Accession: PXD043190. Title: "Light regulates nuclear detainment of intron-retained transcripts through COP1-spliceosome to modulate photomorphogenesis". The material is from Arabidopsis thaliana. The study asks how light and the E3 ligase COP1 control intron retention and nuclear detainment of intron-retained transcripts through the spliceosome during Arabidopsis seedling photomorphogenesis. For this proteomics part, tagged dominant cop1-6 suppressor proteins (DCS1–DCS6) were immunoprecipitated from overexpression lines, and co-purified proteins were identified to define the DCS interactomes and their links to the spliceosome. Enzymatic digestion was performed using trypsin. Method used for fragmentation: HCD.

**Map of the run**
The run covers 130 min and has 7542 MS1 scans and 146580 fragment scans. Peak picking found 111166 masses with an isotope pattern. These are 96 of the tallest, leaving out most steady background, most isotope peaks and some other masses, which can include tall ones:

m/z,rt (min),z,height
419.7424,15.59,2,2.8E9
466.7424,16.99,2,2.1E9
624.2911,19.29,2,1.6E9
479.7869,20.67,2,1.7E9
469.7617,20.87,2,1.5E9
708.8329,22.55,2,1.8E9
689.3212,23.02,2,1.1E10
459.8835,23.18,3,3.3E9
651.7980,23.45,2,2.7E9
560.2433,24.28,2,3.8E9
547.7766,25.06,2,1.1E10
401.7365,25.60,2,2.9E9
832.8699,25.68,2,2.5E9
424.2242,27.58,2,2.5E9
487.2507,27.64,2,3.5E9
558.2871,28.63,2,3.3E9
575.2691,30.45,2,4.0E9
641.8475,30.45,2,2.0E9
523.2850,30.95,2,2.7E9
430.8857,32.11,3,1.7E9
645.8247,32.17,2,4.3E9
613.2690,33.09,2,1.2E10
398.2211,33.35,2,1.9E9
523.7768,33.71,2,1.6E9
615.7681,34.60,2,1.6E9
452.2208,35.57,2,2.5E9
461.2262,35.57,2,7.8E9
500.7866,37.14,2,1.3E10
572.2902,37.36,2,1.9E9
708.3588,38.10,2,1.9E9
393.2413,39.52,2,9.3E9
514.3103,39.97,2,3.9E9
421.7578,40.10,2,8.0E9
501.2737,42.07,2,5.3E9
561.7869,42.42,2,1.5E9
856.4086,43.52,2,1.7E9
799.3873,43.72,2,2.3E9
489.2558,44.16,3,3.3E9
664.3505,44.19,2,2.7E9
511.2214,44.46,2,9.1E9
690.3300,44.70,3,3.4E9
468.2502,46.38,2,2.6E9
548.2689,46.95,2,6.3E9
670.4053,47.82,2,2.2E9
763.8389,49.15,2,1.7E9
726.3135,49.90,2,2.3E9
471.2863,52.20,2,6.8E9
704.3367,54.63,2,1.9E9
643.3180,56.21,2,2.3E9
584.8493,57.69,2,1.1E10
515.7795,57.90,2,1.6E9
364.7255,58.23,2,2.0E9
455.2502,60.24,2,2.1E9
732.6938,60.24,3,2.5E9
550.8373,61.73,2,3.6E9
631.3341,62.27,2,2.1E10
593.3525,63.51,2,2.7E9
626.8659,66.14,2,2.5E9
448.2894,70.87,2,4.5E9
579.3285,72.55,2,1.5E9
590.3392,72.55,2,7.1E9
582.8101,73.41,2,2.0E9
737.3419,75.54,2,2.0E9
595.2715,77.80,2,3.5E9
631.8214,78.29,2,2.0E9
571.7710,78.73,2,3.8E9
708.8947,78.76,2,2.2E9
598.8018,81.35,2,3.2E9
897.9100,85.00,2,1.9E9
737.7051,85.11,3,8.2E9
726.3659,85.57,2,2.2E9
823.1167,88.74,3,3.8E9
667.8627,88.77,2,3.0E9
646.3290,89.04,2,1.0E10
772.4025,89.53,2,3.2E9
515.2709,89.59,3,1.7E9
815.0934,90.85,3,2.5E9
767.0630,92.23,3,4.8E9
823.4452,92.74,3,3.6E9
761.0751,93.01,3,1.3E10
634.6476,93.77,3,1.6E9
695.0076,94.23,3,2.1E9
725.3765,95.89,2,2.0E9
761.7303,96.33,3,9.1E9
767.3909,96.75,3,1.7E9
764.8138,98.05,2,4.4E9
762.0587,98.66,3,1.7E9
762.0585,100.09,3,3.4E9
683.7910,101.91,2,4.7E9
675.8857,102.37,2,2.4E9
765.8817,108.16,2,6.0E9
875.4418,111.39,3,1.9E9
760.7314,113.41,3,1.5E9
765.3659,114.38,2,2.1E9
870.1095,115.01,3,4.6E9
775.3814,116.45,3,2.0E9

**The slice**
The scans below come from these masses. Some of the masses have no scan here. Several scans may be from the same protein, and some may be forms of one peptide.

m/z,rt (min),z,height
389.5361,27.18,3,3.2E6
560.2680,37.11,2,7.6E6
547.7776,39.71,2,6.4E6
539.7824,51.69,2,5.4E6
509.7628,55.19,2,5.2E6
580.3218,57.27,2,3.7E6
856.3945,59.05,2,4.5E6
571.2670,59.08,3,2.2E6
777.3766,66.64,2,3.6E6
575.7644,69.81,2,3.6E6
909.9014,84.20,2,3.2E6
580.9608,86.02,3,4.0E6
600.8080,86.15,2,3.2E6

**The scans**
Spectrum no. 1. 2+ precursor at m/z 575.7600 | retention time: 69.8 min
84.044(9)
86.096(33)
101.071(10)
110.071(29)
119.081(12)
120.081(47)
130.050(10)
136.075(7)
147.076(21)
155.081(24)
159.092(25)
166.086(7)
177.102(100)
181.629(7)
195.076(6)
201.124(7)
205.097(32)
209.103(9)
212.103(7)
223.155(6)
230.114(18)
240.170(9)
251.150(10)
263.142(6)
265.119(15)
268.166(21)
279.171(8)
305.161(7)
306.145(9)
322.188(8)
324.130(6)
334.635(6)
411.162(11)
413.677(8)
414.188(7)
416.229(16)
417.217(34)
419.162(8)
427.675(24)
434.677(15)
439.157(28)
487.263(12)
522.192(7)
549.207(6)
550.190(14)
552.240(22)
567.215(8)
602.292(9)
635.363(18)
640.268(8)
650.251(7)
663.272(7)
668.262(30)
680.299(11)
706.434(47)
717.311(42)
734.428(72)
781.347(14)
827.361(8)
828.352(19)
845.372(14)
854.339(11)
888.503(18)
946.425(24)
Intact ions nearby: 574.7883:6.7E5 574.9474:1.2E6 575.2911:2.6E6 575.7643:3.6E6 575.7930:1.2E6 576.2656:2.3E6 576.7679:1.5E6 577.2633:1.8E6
Call: GFTQDDAHIF - 99%
Protein: Threonine--tRNA ligase, chloroplastic/mitochondrial 2 (EMB2761, F4IFC5)
Assignments: 84.044 Q-17 immonium; 86.096 L/I immonium; 101.071 Q immonium; 110.071 H immonium; 120.081 F immonium; 166.086 y(1); 177.102 a(2); 205.097 b(2); 209.103 internal AH; 212.103 internal TQ-18; 223.155 internal HI-28; 230.114 internal TQ; 251.150 internal HI; 279.171 y(2); 306.145 b(3); 322.188 internal AHI; 324.130 internal DAH; 414.188 y(7)-18^2+; 416.229 y(3); 427.675 b(8)-18^2+; 439.157 internal DDAH; 487.263 y(4); 602.292 y(5); 717.311 y(6); 827.361 y(7)-18; 828.352 y(7)-17; 845.372 y(7); 854.339 b(8)-18; 946.425 y(8)

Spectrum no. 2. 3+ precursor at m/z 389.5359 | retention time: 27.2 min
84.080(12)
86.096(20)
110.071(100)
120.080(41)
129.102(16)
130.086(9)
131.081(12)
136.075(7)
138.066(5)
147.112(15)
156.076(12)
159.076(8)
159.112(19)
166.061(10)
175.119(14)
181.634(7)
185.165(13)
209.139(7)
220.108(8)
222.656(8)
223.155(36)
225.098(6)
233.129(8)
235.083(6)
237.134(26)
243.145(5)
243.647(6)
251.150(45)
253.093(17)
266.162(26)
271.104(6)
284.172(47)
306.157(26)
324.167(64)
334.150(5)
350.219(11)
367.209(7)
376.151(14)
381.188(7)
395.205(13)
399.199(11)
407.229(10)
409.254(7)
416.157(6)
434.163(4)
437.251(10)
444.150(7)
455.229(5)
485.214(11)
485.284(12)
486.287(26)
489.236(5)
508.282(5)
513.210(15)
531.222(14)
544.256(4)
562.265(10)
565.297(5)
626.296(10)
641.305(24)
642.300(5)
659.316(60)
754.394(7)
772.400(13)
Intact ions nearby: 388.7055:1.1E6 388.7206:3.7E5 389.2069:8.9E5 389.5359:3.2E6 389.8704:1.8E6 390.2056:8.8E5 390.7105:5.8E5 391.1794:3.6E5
Call: ASVHLPYDHK - 99%
Protein: Translocon-associated protein subunit alpha (At2g21160, P45434)
Assignments: 84.080 K-17 immonium; 86.096 L/I immonium; 110.071 H immonium; 129.102 y(1)-18; 130.086 y(1)-17; 131.081 a(2); 136.075 Y immonium; 147.112 y(1); 159.076 b(2); 266.162 y(2)-18; 284.172 y(2); 306.157 internal SVH-18; 324.167 internal SVH; 350.219 internal VHL; 367.209 a(4); 376.151 internal PYD; 381.188 y(3)-18; 395.205 b(4); 399.199 y(3); 416.157 internal YDH; 437.251 internal SVHL; 455.229 y(7)^2+; 489.236 internal LPYD; 508.282 b(5); 513.210 internal PYDH; 544.256 y(4)-18; 562.265 y(4); 641.305 y(5)-18; 642.300 y(5)-17; 659.316 y(5); 754.394 y(6)-18; 772.400 y(6)

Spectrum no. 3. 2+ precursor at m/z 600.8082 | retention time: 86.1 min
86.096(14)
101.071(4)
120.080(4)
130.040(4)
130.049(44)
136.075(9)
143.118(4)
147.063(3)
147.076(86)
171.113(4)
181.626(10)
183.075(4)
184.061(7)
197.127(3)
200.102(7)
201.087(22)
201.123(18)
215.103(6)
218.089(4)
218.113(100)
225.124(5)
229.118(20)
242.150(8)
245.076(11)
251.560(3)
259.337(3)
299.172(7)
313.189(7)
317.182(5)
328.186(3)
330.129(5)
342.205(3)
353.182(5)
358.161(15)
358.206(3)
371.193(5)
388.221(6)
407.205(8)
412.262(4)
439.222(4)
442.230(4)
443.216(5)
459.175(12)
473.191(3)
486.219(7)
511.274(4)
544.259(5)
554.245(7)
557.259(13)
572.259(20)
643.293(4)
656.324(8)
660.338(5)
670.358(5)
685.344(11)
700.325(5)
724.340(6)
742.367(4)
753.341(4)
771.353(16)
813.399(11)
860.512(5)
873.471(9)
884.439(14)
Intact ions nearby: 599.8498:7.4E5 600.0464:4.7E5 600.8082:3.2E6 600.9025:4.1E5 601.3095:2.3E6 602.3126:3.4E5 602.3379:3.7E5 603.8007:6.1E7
Call: IDVDELQAVAQ - 99%
Protein: Thioredoxin H5 (TRX5, Q39241)
Assignments: 86.096 L/I immonium; 101.071 Q immonium; 130.049 y(1)-17; 143.118 internal AV-28; 147.076 y(1); 171.113 internal AV; 200.102 y(2)-18; 201.087 y(2)-17; 201.123 a(2); 215.103 internal DV; 218.113 y(2); 229.118 b(2); 242.150 internal LQ; 245.076 internal DE; 299.172 y(3)-18; 313.189 internal LQA; 317.182 y(3); 328.186 b(3); 330.129 internal DVD; 358.161 internal DEL; 371.193 y(4)-17; 388.221 y(4); 442.230 internal ELQA; 443.216 b(4); 459.175 internal DVDE; 486.219 internal DELQ; 544.259 a(5); 554.245 b(5)-18; 572.259 b(5); 685.344 b(6); 813.399 b(7); 884.439 b(8)

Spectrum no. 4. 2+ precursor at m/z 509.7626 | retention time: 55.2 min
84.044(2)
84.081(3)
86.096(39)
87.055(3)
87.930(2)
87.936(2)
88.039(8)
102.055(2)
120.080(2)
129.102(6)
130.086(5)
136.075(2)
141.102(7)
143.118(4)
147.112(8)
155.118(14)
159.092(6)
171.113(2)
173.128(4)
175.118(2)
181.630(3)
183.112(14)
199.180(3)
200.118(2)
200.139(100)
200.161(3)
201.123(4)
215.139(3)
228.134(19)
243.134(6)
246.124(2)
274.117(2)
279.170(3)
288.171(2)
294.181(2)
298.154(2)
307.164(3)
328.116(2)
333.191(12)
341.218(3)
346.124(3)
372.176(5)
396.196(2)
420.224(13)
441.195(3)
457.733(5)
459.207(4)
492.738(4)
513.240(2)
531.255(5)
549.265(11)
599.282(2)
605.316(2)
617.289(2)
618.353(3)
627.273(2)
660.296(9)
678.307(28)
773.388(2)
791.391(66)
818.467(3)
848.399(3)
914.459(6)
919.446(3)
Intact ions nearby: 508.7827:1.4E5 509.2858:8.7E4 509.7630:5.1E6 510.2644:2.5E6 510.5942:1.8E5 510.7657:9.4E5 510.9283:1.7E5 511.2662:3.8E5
Call: NIIEESWK - 99%
Protein: Threonine--tRNA ligase, chloroplastic/mitochondrial 2 (EMB2761, F4IFC5)
Assignments: 84.044 E-18 immonium; 84.081 K-17 immonium; 86.096 L/I immonium; 87.055 a(1); 102.055 E immonium; 129.102 y(1)-18; 130.086 y(1)-17; 147.112 y(1); 159.092 W immonium; 200.139 a(2); 215.139 internal IE-28; 228.134 b(2); 243.134 internal IE; 246.124 internal SW-28; 274.117 internal SW; 328.116 internal EES-18; 333.191 y(2); 341.218 b(3); 346.124 internal EES; 372.176 internal IEE; 396.196 y(6)^2+; 420.224 y(3); 459.207 internal IEES; 531.255 y(4)-18; 549.265 y(4); 660.296 y(5)-18; 678.307 y(5); 773.388 y(6)-18; 791.391 y(6)

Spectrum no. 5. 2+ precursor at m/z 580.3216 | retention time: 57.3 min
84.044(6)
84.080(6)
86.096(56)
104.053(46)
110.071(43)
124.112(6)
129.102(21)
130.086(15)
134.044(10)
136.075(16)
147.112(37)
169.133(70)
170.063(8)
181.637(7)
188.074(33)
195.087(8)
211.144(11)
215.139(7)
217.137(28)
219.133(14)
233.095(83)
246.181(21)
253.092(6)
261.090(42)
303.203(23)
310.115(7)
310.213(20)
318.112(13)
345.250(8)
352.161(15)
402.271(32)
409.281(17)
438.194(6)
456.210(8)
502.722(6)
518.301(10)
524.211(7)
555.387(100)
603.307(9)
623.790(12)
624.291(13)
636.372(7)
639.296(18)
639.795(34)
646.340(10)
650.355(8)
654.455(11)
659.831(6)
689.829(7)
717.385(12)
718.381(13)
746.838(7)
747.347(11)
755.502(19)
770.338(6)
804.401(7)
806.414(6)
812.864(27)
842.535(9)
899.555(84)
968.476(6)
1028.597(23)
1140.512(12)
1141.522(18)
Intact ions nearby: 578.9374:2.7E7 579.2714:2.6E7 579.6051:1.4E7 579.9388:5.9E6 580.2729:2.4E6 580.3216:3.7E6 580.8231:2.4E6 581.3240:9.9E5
Call: MEGSTVPLVVK - 99%
Protein: RNA-binding protein BRN1 (BRN1, Q8LFS6)
Assignments: 84.044 E-18 immonium; 84.080 K-17 immonium; 86.096 L/I immonium; 104.053 M immonium; 129.102 y(1)-18; 130.086 y(1)-17; 147.112 y(1); 211.144 internal PL; 233.095 a(2); 246.181 y(2); 261.090 b(2); 310.213 internal VPL; 318.112 b(3); 345.250 y(3); 409.281 internal VPLV; 555.387 y(5); 654.455 y(6); 755.502 y(7); 842.535 y(8); 899.555 y(9); 1028.597 y(10)

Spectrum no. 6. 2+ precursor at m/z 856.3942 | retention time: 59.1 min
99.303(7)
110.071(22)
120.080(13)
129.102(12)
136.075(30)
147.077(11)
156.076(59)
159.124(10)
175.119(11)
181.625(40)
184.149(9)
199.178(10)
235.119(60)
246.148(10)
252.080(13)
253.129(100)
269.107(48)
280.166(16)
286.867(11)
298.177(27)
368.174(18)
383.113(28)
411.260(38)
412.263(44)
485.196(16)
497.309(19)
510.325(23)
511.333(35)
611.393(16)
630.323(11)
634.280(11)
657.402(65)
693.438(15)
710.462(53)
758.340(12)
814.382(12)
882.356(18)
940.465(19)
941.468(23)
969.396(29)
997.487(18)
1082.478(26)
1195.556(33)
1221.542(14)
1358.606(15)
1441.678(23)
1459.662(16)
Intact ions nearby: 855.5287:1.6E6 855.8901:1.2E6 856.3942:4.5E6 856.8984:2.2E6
Call: MHVEHGYDLIYTPH - 99%
Protein: Threonine--tRNA ligase, chloroplastic/mitochondrial 2 (EMB2761, F4IFC5)
Assignments: 110.071 H immonium; 136.075 Y immonium; 156.076 y(1); 235.119 y(2)-18; 253.129 y(2); 269.107 b(2); 368.174 b(3); 485.196 b(8)^2+; 630.323 y(5); 634.280 b(5); 969.396 b(8); 1082.478 b(9); 1195.556 b(10); 1358.606 b(11); 1459.662 b(12)

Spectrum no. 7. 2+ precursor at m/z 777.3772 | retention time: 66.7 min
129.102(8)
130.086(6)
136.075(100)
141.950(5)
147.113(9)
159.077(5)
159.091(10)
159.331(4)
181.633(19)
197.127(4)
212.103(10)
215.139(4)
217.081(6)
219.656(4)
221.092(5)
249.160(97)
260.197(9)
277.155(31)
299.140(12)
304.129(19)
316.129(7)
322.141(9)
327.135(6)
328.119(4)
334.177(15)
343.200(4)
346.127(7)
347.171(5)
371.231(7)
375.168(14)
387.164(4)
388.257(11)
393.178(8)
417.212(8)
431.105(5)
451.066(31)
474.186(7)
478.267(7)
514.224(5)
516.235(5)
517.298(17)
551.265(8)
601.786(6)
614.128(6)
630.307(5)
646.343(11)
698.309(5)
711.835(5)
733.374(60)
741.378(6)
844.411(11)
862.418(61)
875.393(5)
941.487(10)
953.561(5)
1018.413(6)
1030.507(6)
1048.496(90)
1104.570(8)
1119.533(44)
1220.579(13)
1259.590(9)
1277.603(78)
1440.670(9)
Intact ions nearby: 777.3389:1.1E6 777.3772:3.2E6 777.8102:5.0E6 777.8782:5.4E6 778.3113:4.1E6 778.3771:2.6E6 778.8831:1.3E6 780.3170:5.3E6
Call: IYGTAWESEEQLK - 99%
Protein: Threonine--tRNA ligase, chloroplastic/mitochondrial 2 (EMB2761, F4IFC5)
Assignments: 129.102 y(1)-18; 130.086 y(1)-17; 136.075 Y immonium; 147.113 y(1); 159.077 internal GT; 159.091 W immonium; 217.081 internal ES; 221.092 internal YG; 249.160 a(2); 260.197 y(2); 277.155 b(2); 304.129 internal YGT-18; 316.129 internal WE; 322.141 internal YGT; 334.177 b(3); 346.127 internal ESE; 371.231 y(3)-17; 387.164 internal AWE; 388.257 y(3); 393.178 internal YGTA; 417.212 b(4)-18; 474.186 internal SEEQ; 516.235 y(8)-17^2+; 517.298 y(4); 551.265 y(9)-18^2+; 601.786 y(10)-18^2+; 630.307 y(11)-18^2+; 646.343 y(5); 711.835 y(12)-18^2+; 733.374 y(6); 844.411 y(7)-18; 862.418 y(7); 1048.496 y(8); 1119.533 y(9); 1220.579 y(10); 1259.590 y(11)-18; 1277.603 y(11); 1440.670 y(12)

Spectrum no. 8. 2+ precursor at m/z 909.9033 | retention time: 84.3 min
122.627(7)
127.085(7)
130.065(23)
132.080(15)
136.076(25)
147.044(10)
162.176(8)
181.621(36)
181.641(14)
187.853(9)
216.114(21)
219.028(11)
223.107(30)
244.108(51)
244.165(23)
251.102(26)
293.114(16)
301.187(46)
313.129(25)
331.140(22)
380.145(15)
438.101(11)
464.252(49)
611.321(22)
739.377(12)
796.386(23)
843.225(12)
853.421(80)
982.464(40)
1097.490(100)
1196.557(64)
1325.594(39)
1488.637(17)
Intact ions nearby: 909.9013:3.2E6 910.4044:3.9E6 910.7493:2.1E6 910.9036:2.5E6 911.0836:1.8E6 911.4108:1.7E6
Call: GWSYEVDEGGGAFYGPK - 99%
Protein: Threonine--tRNA ligase, chloroplastic/mitochondrial 2 (EMB2761, F4IFC5)
Assignments: 136.076 Y immonium; 216.114 a(2); 223.107 internal SY-28; 244.108 b(2); 244.165 y(2); 251.102 internal SY; 293.114 internal YE; 301.187 y(3); 313.129 b(3)-18; 331.140 b(3); 380.145 internal SYE; 464.252 y(4); 611.321 y(5); 739.377 y(7); 853.421 y(9); 982.464 y(10); 1097.490 y(11); 1196.557 y(12); 1325.594 y(13)

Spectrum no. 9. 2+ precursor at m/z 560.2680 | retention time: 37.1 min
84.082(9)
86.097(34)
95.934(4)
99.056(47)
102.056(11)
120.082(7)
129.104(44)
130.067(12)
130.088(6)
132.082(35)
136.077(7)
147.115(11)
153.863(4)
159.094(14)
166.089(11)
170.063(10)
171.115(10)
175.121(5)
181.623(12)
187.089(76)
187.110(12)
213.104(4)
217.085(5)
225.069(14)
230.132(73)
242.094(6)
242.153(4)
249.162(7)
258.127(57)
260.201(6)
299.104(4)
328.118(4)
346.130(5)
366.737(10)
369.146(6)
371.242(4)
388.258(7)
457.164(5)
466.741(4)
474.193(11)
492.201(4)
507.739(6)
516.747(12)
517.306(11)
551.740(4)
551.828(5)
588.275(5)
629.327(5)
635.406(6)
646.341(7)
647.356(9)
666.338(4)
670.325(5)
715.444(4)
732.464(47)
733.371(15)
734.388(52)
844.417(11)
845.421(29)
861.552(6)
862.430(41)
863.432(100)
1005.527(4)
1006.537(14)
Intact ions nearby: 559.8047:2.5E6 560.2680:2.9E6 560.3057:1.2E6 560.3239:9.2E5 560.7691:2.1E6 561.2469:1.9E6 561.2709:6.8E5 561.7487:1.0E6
Against scan 7, this peptide measures about 434.22 Da lighter. Recurring here: that scan's y(1), y(2), y(3), y(4), y(5), y(6) and y(7).
Call: AWESEEQLK - 99%
Protein: Threonine--tRNA ligase, chloroplastic/mitochondrial 2 (EMB2761, F4IFC5)
Assignments: 84.082 K-17 immonium; 86.097 L/I immonium; 102.056 E immonium; 129.104 y(1)-18; 130.088 y(1)-17; 147.115 y(1); 159.094 W immonium; 230.132 a(2); 258.127 b(2); 260.201 y(2); 328.118 internal ESE-18; 346.130 internal ESE; 388.258 y(3); 474.193 b(4); 517.306 y(4); 629.327 y(5)-17; 646.341 y(5); 733.371 y(6); 844.417 y(7)-18; 862.430 y(7)

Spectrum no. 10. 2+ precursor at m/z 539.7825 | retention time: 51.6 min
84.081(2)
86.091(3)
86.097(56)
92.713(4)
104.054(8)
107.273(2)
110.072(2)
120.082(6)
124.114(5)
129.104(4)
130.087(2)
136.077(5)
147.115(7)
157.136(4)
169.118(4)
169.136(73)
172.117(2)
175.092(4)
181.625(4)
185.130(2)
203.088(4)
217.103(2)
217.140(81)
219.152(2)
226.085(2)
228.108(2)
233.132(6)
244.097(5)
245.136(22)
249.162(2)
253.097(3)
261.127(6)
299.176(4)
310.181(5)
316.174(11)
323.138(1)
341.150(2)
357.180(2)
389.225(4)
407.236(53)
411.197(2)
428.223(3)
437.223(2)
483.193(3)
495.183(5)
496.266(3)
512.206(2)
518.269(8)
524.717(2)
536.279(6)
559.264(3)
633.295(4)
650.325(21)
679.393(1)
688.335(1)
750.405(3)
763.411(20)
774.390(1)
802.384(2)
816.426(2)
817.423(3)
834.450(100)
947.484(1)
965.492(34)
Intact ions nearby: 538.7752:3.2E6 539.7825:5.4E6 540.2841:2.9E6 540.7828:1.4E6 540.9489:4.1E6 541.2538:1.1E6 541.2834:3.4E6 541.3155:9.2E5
Call: IMAINEPYK - 99%
Protein: Threonine--tRNA ligase, chloroplastic/mitochondrial 2 (EMB2761, F4IFC5)
Assignments: 84.081 K-17 immonium; 86.097 L/I immonium; 104.054 M immonium; 129.104 y(1)-18; 130.087 y(1)-17; 136.077 Y immonium; 147.115 y(1); 157.136 internal AI-28; 175.092 internal MA-28; 185.130 internal AI; 203.088 internal MA; 217.140 a(2); 226.085 internal NE-18; 233.132 internal PY-28; 244.097 internal NE; 245.136 b(2); 261.127 internal PY; 299.176 internal AIN; 310.181 y(2); 316.174 b(3); 323.138 internal NEP-18; 341.150 internal NEP; 357.180 internal INE; 389.225 y(3)-18; 407.236 y(3); 428.223 internal AINE; 518.269 y(4)-18; 536.279 y(4); 633.295 y(5)-17; 650.325 y(5); 763.411 y(6); 817.423 y(7)-17; 834.450 y(7); 947.484 y(8)-18; 965.492 y(8)

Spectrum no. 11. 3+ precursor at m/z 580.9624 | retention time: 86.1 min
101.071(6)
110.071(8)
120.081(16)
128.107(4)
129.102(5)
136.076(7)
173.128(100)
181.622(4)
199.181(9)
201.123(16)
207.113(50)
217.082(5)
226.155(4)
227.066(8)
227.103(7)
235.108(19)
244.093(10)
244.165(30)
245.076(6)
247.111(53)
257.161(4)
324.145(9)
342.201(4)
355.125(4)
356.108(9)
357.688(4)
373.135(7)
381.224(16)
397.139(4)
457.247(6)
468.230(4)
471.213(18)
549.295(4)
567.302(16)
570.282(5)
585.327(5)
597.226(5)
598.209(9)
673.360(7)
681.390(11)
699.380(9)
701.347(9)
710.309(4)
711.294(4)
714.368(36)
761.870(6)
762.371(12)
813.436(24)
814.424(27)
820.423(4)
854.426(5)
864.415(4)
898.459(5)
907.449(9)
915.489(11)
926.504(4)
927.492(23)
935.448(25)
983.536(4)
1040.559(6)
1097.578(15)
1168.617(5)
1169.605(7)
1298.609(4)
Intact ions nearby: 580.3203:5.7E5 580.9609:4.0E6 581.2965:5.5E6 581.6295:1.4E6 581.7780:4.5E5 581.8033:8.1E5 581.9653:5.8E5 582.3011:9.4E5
Call: SIQDEAGGGLVFWHPK - 99%
Protein: Threonine--tRNA ligase, chloroplastic/mitochondrial 2 (EMB2761, F4IFC5)
Assignments: 101.071 Q immonium; 110.071 H immonium; 120.081 F immonium; 129.102 y(1)-18; 173.128 a(2); 201.123 b(2); 217.082 internal DE-28; 226.155 y(2)-18; 227.066 internal DE-18; 244.093 internal QD; 244.165 y(2); 245.076 internal DE; 324.145 internal WH; 355.125 internal QDE-18; 357.688 y(5)^2+; 373.135 internal QDE; 381.224 y(3); 471.213 internal FWH; 549.295 y(10)^2+; 567.302 y(4); 570.282 internal VFWH; 714.368 y(5); 761.870 y(14)-18^2+; 762.371 y(14)-17^2+; 813.436 y(6); 983.536 y(8); 1040.559 y(9); 1097.578 y(10); 1168.617 y(11)

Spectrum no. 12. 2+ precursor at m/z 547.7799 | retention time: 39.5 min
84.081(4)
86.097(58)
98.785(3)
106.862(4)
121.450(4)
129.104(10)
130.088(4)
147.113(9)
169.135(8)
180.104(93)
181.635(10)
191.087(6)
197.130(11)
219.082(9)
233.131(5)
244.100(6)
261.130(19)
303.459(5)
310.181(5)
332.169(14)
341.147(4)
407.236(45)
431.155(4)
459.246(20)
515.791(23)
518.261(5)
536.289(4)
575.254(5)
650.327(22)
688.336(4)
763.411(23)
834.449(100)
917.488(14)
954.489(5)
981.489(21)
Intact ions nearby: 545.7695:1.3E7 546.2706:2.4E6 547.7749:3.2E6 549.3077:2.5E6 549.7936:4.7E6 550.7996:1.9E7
Compared with scan 10, the neutral mass is about 15.99 Da heavier. Recurring here: that scan's y(1), y(2), y(3), y(5), y(6) and y(7). Shifted by that mass: that scan's b(2) to 261.130, b(3) to 332.169, y(8) to 981.489.
Call: IM[Oxidation]AINEPYK - 99%
Protein: Threonine--tRNA ligase, chloroplastic/mitochondrial 2 (EMB2761, F4IFC5)
Assignments: 84.081 K-17 immonium; 86.097 L/I immonium; 129.104 y(1)-18; 130.088 y(1)-17; 147.113 y(1); 191.087 internal M[Oxidation]A-28; 197.130 b(2)-64; 219.082 internal M[Oxidation]A; 261.130 b(2); 310.181 y(2); 332.169 b(3); 407.236 y(3); 515.791 prec-64^2+; 650.327 y(5); 688.336 b(6); 763.411 y(6); 834.449 y(7); 917.488 y(8)-64; 981.489 y(8)

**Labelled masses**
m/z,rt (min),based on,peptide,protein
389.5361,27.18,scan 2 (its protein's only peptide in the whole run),ASVHLPYDHK,At2g21160 (rests on one peptide)
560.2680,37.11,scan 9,AWESEEQLK,EMB2761
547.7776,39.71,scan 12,IM[Oxidation]AINEPYK,EMB2761
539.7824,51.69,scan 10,IMAINEPYK,EMB2761
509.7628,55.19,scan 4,NIIEESWK,EMB2761
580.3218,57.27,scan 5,MEGSTVPLVVK,BRN1
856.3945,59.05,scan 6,MHVEHGYDLIYTPH,EMB2761
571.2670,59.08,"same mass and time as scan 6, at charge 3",MHVEHGYDLIYTPH,EMB2761
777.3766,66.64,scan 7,IYGTAWESEEQLK,EMB2761
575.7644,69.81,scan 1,GFTQDDAHIF,EMB2761
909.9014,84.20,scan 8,GWSYEVDEGGGAFYGPK,EMB2761
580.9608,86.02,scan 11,SIQDEAGGGLVFWHPK,EMB2761
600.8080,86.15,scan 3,IDVDELQAVAQ,TRX5

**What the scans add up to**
- Scans 1, 4, 6, 7, 8, 9, 10, 11 and 12: 8 peptides of Threonine--tRNA ligase, chloroplastic/mitochondrial 2 (EMB2761, F4IFC5). These scans cover residues 158-166, 229-241, 266-281, 287-294, 296-309, 391-400 and 462-478 of its 650 residues.